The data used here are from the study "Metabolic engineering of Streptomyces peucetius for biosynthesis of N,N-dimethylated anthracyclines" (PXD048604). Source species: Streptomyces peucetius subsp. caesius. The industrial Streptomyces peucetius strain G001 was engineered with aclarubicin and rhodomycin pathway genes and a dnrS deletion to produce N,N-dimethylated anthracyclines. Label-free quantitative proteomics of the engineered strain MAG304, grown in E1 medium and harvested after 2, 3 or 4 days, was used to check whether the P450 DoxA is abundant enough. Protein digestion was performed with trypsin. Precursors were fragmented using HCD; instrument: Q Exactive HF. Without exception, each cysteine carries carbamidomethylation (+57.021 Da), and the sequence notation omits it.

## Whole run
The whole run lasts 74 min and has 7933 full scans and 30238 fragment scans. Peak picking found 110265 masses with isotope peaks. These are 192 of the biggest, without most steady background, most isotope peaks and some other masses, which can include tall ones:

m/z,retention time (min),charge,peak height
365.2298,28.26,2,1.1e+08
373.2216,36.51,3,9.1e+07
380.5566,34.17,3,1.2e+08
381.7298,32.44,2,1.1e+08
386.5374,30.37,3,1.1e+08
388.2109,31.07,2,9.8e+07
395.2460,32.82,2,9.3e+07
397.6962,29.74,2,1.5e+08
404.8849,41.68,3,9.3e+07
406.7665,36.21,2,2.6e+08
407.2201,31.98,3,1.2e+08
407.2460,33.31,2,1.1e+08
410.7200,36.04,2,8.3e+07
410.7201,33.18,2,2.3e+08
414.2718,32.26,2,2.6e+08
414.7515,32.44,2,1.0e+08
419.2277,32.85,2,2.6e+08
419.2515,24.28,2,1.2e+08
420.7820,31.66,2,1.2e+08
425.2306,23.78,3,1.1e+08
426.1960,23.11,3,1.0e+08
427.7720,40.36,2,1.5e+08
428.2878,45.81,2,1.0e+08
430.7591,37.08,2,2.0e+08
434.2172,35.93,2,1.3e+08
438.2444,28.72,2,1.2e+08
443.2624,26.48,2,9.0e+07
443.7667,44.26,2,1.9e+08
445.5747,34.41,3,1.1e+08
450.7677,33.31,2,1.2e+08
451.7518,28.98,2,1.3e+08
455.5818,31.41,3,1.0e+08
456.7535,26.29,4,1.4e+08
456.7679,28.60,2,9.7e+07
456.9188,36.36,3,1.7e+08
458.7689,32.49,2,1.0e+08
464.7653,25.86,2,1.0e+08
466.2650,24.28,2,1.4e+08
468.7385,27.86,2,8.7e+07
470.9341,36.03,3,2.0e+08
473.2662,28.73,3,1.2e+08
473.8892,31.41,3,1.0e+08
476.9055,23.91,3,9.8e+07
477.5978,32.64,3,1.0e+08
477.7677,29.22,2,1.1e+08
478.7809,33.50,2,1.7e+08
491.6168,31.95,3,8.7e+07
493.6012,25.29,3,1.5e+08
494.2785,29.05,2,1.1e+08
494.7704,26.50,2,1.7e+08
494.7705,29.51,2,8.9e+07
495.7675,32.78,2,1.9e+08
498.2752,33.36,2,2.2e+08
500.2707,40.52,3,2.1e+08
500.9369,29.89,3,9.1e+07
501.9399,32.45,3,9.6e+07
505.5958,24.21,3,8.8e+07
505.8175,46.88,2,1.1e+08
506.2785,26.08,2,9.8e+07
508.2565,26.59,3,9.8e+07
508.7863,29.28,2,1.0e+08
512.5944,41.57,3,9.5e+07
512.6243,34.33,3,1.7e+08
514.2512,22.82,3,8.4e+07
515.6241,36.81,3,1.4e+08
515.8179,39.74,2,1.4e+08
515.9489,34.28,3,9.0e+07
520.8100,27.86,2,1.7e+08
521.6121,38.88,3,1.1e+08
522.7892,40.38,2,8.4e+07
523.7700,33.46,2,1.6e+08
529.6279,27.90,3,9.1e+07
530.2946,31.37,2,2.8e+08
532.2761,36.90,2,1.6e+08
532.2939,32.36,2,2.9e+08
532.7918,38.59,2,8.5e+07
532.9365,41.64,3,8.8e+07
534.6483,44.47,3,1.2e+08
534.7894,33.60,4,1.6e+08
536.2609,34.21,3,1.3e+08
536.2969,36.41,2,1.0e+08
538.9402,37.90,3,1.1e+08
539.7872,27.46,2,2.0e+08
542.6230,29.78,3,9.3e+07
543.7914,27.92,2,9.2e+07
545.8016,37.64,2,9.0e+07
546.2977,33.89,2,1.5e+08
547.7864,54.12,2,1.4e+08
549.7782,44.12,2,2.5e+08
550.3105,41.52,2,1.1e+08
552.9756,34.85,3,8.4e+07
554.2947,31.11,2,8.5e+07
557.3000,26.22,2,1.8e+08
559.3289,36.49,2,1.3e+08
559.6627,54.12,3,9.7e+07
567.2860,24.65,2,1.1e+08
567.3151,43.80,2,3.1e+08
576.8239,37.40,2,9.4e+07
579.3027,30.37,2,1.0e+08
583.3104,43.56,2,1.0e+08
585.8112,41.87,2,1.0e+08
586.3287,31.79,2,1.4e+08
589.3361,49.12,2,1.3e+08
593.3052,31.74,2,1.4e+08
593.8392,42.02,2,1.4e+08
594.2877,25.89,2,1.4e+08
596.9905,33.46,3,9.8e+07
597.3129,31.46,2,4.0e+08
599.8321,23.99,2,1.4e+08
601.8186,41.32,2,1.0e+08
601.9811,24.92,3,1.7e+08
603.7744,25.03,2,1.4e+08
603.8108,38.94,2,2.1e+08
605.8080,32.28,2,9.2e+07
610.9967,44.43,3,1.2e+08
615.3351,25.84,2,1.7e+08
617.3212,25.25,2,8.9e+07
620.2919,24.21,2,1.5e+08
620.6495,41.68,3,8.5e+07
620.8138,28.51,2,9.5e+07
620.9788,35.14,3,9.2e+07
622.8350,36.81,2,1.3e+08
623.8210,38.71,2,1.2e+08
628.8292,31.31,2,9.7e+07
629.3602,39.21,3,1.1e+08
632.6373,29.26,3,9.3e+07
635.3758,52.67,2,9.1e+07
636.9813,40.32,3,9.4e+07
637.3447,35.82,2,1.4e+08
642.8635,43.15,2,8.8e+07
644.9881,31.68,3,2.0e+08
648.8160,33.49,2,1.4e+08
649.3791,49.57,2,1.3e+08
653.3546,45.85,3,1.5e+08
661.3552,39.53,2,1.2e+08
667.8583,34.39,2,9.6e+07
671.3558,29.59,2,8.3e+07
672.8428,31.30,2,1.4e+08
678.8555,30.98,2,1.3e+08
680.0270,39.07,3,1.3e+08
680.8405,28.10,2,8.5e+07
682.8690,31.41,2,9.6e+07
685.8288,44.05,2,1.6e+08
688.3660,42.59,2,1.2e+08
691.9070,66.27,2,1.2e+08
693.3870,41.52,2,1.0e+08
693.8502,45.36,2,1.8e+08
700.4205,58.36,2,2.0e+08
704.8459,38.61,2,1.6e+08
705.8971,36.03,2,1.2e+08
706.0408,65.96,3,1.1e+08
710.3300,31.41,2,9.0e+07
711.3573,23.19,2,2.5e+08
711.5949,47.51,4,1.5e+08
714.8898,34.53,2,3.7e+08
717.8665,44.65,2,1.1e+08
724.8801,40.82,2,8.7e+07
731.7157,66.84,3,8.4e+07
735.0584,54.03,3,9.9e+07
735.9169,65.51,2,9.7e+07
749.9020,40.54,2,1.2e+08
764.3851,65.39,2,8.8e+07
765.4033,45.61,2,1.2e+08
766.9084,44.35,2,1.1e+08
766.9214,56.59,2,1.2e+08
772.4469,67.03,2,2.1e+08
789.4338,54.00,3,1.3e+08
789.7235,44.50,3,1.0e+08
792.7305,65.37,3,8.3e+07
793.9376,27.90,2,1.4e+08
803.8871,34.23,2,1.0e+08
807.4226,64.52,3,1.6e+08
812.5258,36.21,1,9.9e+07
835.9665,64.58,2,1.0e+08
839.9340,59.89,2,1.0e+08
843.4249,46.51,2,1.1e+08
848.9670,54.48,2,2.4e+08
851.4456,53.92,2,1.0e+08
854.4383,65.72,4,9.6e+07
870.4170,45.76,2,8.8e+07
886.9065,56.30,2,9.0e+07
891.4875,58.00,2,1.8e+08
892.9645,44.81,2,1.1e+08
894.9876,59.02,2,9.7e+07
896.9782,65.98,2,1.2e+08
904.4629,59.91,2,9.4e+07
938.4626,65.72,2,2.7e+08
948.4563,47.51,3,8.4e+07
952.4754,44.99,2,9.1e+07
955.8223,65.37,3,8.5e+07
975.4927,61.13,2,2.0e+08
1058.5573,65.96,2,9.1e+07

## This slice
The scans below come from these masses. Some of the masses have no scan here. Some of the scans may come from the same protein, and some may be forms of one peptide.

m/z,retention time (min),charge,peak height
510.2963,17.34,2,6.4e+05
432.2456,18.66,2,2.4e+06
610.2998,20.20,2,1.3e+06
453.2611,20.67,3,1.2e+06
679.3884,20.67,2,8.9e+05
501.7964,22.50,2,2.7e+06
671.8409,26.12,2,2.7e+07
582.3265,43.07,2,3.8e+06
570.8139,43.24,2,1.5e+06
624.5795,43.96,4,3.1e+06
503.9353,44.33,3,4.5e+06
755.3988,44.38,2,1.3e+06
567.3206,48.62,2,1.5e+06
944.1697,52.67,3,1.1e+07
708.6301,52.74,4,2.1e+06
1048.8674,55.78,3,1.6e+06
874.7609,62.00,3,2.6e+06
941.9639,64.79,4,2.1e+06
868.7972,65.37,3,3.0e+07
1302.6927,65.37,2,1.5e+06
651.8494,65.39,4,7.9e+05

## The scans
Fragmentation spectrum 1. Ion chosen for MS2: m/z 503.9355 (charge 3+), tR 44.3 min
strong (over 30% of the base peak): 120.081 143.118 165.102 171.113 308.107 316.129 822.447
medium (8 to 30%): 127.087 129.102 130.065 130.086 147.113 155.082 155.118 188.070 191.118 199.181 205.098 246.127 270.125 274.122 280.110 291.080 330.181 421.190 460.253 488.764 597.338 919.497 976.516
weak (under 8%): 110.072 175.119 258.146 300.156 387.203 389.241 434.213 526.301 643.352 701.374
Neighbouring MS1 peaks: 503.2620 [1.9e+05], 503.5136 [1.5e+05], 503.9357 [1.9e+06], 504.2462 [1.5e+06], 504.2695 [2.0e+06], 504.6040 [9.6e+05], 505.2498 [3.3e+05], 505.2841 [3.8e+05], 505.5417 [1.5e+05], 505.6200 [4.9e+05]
Ions assigned: 147.113 y1, 389.241 y3, 526.301 y4, 597.338 y5, 822.447 y7, 919.497 y8, 460.253 y8(2+), 976.516 y9, 488.764 y9(2+), 308.107 b2, 421.190 b3, 129.102 y1-H2O, 130.086 y1-NH3, 258.146 y2-H2O, 280.110 a2, 127.087 GP-CO internal, 143.118 LG-CO internal, 155.082 GP internal, 171.113 LG internal, 246.127 CL-CO internal, 274.122 CL internal, 387.203 CLL internal, 434.213 PQAH internal, 110.072 imm(H), 120.081 imm(F)
Plausible peptides: {"FCLLGPPQAHIEK": "99%"}

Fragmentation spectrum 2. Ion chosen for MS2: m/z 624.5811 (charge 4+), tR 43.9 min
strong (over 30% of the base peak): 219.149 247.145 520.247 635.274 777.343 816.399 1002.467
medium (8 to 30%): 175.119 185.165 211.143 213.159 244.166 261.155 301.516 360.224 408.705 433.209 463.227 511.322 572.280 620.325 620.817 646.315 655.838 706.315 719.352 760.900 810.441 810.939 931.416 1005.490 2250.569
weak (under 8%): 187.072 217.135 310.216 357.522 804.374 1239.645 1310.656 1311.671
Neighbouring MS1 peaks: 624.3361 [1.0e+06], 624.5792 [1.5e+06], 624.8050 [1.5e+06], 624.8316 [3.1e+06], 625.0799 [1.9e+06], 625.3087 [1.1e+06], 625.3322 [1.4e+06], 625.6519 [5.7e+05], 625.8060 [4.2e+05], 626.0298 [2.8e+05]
Ions assigned: 175.119 y1, 463.227 y4, 520.247 y5, 635.274 y6, 706.315 y7, 777.343 y8, 1239.645 b11, 620.325 b11(2+), 1310.656 b12, 655.838 b12(2+), 760.900 b14(2+), 810.441 b15(2+), 810.939 b15(2+)+i, 1311.671 b12+i
Plausible peptides: {"LGEEKTPVTFHAPLVVAADGNSSR": "90%"}
Another precursor seems to contribute: FVADPFGGPGER/2 at m/z 624.81, with 247.145 b2, 433.209 b4, 572.280 y6, 719.352 y7, 816.399 y8, 1002.467 y10

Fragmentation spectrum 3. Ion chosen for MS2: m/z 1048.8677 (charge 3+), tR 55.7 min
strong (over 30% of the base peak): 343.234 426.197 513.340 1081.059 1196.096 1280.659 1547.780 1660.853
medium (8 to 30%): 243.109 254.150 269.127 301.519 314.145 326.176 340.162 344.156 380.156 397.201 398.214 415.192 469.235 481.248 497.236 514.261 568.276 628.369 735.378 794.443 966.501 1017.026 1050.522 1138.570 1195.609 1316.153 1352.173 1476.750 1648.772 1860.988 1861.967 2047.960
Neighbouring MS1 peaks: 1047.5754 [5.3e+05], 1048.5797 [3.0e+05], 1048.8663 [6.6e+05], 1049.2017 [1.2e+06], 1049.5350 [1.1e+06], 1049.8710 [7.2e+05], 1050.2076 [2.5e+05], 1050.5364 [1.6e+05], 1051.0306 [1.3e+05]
Ions assigned: none
Plausible peptides: no peptide assigned

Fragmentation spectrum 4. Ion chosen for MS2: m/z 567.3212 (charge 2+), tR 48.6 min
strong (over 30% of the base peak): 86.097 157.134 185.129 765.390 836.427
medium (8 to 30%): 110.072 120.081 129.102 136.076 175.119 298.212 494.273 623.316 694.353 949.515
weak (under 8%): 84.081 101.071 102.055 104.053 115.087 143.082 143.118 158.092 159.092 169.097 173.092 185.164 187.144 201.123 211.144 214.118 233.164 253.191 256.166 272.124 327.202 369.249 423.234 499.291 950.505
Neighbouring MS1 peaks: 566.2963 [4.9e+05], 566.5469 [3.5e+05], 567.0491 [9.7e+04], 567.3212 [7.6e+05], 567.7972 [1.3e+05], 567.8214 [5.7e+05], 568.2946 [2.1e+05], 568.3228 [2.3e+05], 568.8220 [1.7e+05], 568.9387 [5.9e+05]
Ions assigned: 175.119 y1, 423.234 y3, 494.273 y4, 623.316 y5, 694.353 y6, 765.390 y7, 836.427 y8, 949.515 y9, 185.129 b2, 298.212 b3, 369.249 b4, 158.092 y1-NH3, 157.134 a2, 115.087 AA-CO internal, 143.082 AA internal, 214.118 AAA internal, 256.166 IAA internal, 272.124 AAE internal, 327.202 IAAA internal, 86.097 imm(L/I), 102.055 imm(E), 120.081 imm(F)
Plausible peptides: {"ALIAAAEAFTR": "99%"}
Protein: FAD-binding oxidoreductase (OGH68_17030, A0ABY6I7X7)

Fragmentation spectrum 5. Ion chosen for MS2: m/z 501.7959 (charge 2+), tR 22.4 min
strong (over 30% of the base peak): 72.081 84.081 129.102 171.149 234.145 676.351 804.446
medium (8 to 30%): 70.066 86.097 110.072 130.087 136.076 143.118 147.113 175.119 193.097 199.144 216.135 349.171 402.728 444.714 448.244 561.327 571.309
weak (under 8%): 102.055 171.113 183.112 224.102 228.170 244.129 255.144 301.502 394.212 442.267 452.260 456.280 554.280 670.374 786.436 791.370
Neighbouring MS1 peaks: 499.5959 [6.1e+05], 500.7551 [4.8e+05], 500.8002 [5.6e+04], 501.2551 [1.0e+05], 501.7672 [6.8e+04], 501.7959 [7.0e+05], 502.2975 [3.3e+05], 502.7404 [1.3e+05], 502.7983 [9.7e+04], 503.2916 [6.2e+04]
Ions assigned: 147.113 y1, 234.145 y2, 349.171 y3, 448.244 y4, 561.327 y5, 676.351 y6, 804.446 y7, 402.728 y7(2+), 452.260 y8(2+), 199.144 b2, 442.267 b4, 129.102 y1-H2O, 130.087 y1-NH3, 216.135 y2-H2O, 786.436 y7-H2O, 394.212 y7-NH3(2+), 171.149 a2, 228.170 VK internal, 244.129 KD internal, 456.280 VKDL internal, 72.081 imm(V), 84.081 imm(K-NH3), 86.097 imm(L/I)
Plausible peptides: {"VVKDLVDSK": "99%"}
Protein: Extracellular solute-binding protein (OGH68_28780, A0ABY6IGM8)

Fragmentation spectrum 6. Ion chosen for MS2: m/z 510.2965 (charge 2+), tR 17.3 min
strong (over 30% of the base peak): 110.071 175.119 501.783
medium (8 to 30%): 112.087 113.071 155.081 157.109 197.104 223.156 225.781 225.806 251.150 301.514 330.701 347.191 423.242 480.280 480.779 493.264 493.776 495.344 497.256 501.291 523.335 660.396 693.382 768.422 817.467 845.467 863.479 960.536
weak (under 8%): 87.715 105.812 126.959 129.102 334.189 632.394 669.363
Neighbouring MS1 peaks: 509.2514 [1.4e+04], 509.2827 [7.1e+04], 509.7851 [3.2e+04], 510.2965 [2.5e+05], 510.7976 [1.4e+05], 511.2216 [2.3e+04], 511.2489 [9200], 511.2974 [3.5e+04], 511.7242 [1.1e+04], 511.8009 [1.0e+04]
Ions assigned: 175.119 y1, 497.256 y4, 693.382 y6, 347.191 y6(2+), 863.479 y8, 523.335 b5, 660.396 b6, 330.701 b6(2+), 845.467 b8, 423.242 b8(2+), 157.109 y1-H2O, 197.104 b2-NH3, 495.344 a5, 501.291 precursor-H2O(2+), 501.783 precursor-NH3(2+), 334.189 PVH internal, 110.071 imm(H), 112.087 imm(R-NH3)
Plausible peptides: {"RGLPVHGQR": "99%"}
Protein: Small ribosomal subunit protein uS13 (rpsM, A0ABY6IA36)

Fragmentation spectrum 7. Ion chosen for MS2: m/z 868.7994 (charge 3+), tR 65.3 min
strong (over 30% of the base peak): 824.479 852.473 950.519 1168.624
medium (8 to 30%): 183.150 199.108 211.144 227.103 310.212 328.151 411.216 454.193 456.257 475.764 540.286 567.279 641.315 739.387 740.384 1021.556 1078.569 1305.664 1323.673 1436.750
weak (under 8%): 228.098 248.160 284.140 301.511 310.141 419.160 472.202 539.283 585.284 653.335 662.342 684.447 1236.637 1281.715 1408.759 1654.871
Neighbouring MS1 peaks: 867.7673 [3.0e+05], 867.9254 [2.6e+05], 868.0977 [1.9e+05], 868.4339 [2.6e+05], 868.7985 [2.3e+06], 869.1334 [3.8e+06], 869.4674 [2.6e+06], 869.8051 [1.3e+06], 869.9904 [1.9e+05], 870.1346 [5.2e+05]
Ions assigned: 248.160 y2, 641.315 y5, 740.384 y6, 950.519 y8, 475.764 y8(2+), 1021.556 y9, 1168.624 y10, 1281.715 y11, 456.257 b4, 739.387 b6, 852.473 b7, 1078.569 b9, 1236.637 b11, 1323.673 b12, 662.342 b12(2+), 1436.750 b13, 1654.871 b15, 1305.664 b12-H2O, 653.335 b12-H2O(2+), 824.479 a7, 1408.759 a13, 183.150 IP-CO internal, 199.108 PE-CO internal, 211.144 IP internal, 227.103 PE internal, 284.140 PW internal, 310.141 PET-H2O internal, 310.212 PLV internal, 328.151 PET internal, 472.202 PETGS internal, 585.284 PETGSL internal
Plausible peptides: {"AVERPWIPETGSLFAPLVTEYTK": "99%"}
Protein: Extracellular solute-binding protein (OGH68_28780, A0ABY6IGM8)

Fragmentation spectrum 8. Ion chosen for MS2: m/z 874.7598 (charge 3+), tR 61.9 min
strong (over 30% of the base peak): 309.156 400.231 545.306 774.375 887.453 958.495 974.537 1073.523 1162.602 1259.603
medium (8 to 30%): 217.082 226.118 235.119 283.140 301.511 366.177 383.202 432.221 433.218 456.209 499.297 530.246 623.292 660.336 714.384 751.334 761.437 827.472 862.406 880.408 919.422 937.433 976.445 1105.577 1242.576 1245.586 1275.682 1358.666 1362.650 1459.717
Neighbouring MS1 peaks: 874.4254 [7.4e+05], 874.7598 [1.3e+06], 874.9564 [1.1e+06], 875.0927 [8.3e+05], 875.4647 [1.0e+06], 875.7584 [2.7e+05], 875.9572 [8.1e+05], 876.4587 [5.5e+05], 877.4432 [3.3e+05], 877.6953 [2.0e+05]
Ions assigned: 432.221 y4, 545.306 y5, 660.336 y6, 774.375 y7, 887.453 y8, 958.495 y9, 1073.523 y10, 1259.603 y11, 1358.666 y12, 1459.717 y13, 880.408 b9, 937.433 b10, 1362.650 b14, 1242.576 y11-NH3, 862.406 b9-H2O, 919.422 b10-H2O, 1245.586 b13-H2O, 623.292 b13-H2O(2+), 226.118 PQ internal, 235.119 PH internal, 283.140 GPQ internal
Plausible peptides: {"SVPHAGETTGPQTVWDALNDLGAER picked at isotope +1": "99%"}

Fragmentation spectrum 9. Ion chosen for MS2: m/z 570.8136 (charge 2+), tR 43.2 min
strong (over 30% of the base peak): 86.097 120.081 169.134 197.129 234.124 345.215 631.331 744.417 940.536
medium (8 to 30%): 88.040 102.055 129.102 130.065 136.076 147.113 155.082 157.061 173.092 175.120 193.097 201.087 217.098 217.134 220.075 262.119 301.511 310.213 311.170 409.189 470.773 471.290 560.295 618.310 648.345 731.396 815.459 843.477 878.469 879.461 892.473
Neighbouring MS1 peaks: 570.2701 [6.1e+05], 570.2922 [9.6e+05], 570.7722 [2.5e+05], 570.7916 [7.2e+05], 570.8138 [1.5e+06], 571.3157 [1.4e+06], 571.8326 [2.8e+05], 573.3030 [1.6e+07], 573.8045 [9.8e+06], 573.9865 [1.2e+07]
Ions assigned: 175.120 y1, 560.295 y4, 631.331 y5, 744.417 y6, 843.477 y7, 940.536 y8, 470.773 y8(2+), 201.087 b2, 173.092 a2, 310.213 PVL internal, 86.097 imm(L/I), 102.055 imm(E)
Plausible peptides: {"AEPVLAAWQR": "99%"}
Protein: FAD-binding oxidoreductase (OGH68_17030, A0ABY6I7X7)

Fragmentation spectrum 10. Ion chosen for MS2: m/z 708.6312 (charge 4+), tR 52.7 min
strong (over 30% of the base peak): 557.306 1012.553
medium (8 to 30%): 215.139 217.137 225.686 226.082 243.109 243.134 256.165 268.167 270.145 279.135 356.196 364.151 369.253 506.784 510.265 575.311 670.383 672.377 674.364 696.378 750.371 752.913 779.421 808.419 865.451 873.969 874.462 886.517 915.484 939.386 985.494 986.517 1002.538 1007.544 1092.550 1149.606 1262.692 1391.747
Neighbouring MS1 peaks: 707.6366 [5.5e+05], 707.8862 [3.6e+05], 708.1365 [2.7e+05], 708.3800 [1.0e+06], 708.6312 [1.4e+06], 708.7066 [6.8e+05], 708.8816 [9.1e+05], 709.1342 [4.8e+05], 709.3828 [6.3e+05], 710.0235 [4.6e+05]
Ions assigned: 674.364 y6, 915.484 y8, 1012.553 y9, 506.784 y9(2+), 1149.606 y10, 575.311 y10(2+), 1262.692 y11, 1391.747 y12, 696.378 y12(2+), 752.913 y13(2+), 873.969 y15(2+), 1007.544 y18(2+), 985.494 b10, 808.419 y14-NH3(2+), 865.451 y15-NH3(2+), 217.137 a2, 215.139 IE-CO internal, 243.109 NQ internal, 243.134 IE internal, 268.167 VPA internal, 510.265 PAVNQ internal
Plausible peptides: {"LMGETSVVPAVNQIELHPQLQQSGVR picked at isotope +1": "90%"}

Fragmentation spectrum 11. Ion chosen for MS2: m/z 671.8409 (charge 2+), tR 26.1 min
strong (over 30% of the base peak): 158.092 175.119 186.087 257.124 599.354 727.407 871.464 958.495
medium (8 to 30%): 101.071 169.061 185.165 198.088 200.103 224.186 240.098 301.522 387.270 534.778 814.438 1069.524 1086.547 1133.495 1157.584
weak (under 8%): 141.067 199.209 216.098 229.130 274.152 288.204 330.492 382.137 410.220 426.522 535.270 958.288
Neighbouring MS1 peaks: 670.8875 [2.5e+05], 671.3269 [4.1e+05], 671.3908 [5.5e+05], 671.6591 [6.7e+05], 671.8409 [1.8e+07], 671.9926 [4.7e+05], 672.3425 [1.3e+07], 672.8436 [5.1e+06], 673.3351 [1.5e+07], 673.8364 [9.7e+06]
Ions assigned: 175.119 y1, 288.204 y2, 387.270 y3, 599.354 y5, 727.407 y7, 814.438 y8, 871.464 y9, 958.495 y10, 1086.547 y11, 1157.584 y12, 186.087 b2, 257.124 b3, 1069.524 y11-NH3, 534.778 y11-H2O(2+), 535.270 y11-NH3(2+), 169.061 b2-NH3, 240.098 b3-NH3, 158.092 a2, 229.130 a3, 198.088 QS-H2O internal, 200.103 AQ internal, 216.098 QS internal, 101.071 imm(Q)
Plausible peptides: {"NAAQSGSGAPDVIR": "99%"}
Protein: Extracellular solute-binding protein (OGH68_28780, A0ABY6IGM8)

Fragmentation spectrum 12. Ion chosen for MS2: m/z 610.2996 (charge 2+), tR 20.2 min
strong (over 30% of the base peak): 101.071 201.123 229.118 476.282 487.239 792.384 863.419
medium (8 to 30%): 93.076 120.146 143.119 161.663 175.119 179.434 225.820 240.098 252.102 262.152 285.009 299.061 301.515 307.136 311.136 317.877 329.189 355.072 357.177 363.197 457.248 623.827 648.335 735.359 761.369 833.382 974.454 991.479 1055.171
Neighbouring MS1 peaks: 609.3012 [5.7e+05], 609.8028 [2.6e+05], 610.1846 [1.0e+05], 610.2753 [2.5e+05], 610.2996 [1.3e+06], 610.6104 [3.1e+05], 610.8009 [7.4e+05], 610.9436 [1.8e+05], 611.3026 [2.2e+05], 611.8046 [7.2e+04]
Ions assigned: 175.119 y1, 262.152 y2, 363.197 y3, 476.282 y4, 648.335 y6, 735.359 y7, 792.384 y8, 863.419 y9, 991.479 y10, 229.118 b2, 357.177 b3, 974.454 y10-NH3, 487.239 y10-H2O(2+), 201.123 a2, 101.071 imm(Q)
Plausible peptides: {"VEQAGSGDLTSR": "99%"}

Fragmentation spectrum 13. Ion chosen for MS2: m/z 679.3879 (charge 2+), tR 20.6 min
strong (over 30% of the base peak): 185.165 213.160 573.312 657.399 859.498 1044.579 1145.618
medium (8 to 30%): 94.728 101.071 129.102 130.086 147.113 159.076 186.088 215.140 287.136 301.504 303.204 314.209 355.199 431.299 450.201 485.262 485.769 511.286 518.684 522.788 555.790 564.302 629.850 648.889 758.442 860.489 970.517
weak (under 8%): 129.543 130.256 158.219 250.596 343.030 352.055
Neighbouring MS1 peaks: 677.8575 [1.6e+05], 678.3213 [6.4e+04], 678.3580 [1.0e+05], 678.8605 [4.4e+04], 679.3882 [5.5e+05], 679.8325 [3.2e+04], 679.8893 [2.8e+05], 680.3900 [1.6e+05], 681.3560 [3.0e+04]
Ions assigned: 147.113 y1, 303.204 y3, 431.299 y4, 657.399 y6, 758.442 y7, 859.498 y8, 1044.579 y10, 522.788 y10(2+), 1145.618 y11, 573.312 y11(2+), 629.850 y12(2+), 213.160 b2, 314.209 b3, 129.102 y1-H2O, 130.086 y1-NH3, 970.517 y9-NH3, 485.769 y9-NH3(2+), 564.302 y11-H2O(2+), 185.165 a2, 159.076 TG internal, 186.088 GQ internal, 215.140 LT internal, 287.136 TGQ internal, 355.199 PEK internal, 511.286 PEKGV internal, 101.071 imm(Q)
Plausible peptides: {"VLTGQTTPEKGVK": "99%"}
Protein: Extracellular solute-binding protein (OGH68_28780, A0ABY6IGM8)

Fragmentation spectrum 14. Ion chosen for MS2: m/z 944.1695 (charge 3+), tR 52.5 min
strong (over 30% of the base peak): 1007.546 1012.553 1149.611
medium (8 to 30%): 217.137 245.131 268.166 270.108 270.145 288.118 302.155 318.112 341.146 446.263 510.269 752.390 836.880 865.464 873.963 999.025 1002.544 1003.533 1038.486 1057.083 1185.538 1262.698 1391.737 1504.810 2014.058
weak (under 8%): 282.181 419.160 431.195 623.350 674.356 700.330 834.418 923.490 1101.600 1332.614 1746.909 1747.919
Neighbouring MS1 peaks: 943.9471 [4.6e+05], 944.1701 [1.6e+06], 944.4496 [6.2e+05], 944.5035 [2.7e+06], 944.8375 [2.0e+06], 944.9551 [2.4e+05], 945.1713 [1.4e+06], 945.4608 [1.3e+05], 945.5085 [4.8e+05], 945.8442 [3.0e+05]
Ions assigned: 674.356 y6, 1012.553 y9, 1149.611 y10, 1262.698 y11, 1391.737 y12, 1504.810 y13, 1746.909 y15, 873.963 y15(2+), 923.490 y16(2+), 2014.058 y18, 1007.546 y18(2+), 1057.083 y19(2+), 245.131 b2, 302.155 b3, 431.195 b4, 623.350 y11-NH3(2+), 865.464 y15-NH3(2+), 999.025 y18-NH3(2+), 700.330 b7-H2O, 217.137 a2, 268.166 VPA internal, 270.108 GET-H2O internal, 288.118 GET internal, 318.112 MGE internal, 419.160 MGET internal, 510.269 PAVNQ internal, 1747.919 y15+i
Plausible peptides: {"LMGETSVVPAVNQIELHPQLQQSGVR": "99%"}

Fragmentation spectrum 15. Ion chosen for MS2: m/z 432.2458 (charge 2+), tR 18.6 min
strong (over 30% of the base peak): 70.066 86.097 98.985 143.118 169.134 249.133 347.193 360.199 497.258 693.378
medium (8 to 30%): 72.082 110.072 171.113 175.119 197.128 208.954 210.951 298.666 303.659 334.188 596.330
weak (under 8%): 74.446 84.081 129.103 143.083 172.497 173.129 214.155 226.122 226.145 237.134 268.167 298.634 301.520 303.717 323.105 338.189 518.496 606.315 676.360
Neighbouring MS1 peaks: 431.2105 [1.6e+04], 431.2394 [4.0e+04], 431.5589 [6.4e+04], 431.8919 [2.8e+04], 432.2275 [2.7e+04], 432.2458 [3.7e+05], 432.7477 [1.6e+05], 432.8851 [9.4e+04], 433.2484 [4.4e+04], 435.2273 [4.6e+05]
Against scan 6, this peptide measures about 156.10 Da lighter. The peaks in common include scan 6's y1, y4, y6 and y6(2+).
Ions assigned: 175.119 y1, 360.199 y3, 497.258 y4, 249.133 y4(2+), 596.330 y5, 298.666 y5(2+), 693.378 y6, 347.193 y6(2+), 171.113 b2, 268.167 b3, 676.360 y6-NH3, 143.118 a2, 169.134 PV-CO internal, 197.128 PV internal, 237.134 VH internal, 334.188 PVH internal, 70.066 imm(P), 72.082 imm(V), 86.097 imm(L/I), 110.072 imm(H)
Plausible peptides: {"GLPVHGQR": "99%"}
Protein: Small ribosomal subunit protein uS13 (rpsM, A0ABY6IA36)

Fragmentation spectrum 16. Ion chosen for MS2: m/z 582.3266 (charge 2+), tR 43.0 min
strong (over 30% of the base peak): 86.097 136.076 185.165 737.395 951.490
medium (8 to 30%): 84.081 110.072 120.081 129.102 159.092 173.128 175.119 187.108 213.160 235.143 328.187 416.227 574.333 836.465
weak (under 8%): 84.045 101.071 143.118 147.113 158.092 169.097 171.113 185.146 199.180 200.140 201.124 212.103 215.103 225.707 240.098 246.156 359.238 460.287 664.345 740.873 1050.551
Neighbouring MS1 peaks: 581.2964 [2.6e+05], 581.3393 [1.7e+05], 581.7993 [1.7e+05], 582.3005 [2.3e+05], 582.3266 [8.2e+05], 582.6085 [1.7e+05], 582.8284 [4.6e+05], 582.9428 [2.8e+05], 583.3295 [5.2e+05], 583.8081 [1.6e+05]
Ions assigned: 175.119 y1, 246.156 y2, 359.238 y3, 460.287 y4, 574.333 y5, 737.395 y6, 836.465 y7, 951.490 y8, 1050.551 y9, 213.160 b2, 328.187 b3, 158.092 y1-NH3, 185.165 a2, 187.108 VD-CO internal, 215.103 VD internal, 86.097 imm(L/I), 136.076 imm(Y)
Plausible peptides: {"LVDVYNTLAR": "99%"}
Protein: FAD-binding oxidoreductase (OGH68_17030, A0ABY6I7X7)

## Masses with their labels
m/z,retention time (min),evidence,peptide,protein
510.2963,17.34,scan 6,RGLPVHGQR,rpsM
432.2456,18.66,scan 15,GLPVHGQR,rpsM
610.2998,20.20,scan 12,VEQAGSGDLTSR,-
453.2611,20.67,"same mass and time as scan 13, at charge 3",VLTGQTTPEKGVK,Extracellular solute-binding protein (A0ABY6IGM8)
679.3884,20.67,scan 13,VLTGQTTPEKGVK,Extracellular solute-binding protein (A0ABY6IGM8)
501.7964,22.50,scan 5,VVKDLVDSK,Extracellular solute-binding protein (A0ABY6IGM8)
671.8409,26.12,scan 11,NAAQSGSGAPDVIR,Extracellular solute-binding protein (A0ABY6IGM8)
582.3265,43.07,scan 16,LVDVYNTLAR,FAD-binding oxidoreductase (A0ABY6I7X7)
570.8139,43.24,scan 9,AEPVLAAWQR,FAD-binding oxidoreductase (A0ABY6I7X7)
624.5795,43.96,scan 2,LGEEKTPVTFHAPLVVAADGNSSR,-
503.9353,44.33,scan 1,FCLLGPPQAHIEK,-
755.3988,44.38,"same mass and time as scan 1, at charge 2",FCLLGPPQAHIEK,-
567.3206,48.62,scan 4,ALIAAAEAFTR,FAD-binding oxidoreductase (A0ABY6I7X7)
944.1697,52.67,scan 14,LMGETSVVPAVNQIELHPQLQQSGVR,-
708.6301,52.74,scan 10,LMGETSVVPAVNQIELHPQLQQSGVR picked at isotope +1,-
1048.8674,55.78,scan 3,no label,-
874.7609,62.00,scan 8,SVPHAGETTGPQTVWDALNDLGAER picked at isotope +1,-
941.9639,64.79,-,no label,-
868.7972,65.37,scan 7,AVERPWIPETGSLFAPLVTEYTK,Extracellular solute-binding protein (A0ABY6IGM8)
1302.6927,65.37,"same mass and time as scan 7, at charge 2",AVERPWIPETGSLFAPLVTEYTK,Extracellular solute-binding protein (A0ABY6IGM8)
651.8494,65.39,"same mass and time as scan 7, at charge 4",AVERPWIPETGSLFAPLVTEYTK,Extracellular solute-binding protein (A0ABY6IGM8)

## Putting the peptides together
- Scans 4, 9 and 16: 3 peptides of FAD-binding oxidoreductase (OGH68_17030, A0ABY6I7X7). These scans cover residues 157-166, 267-276 and 396-406 of its 523 residues.
- Scans 5, 7, 11 and 13: 4 peptides of Extracellular solute-binding protein (OGH68_28780, A0ABY6IGM8). These scans cover residues 87-100, 235-243 and 374-409 of its 423 residues.
- Scans 6 and 15: 2 peptides of Small ribosomal subunit protein uS13 (rpsM, A0ABY6IA36). These scans cover residues 94-102 of its 126 residues.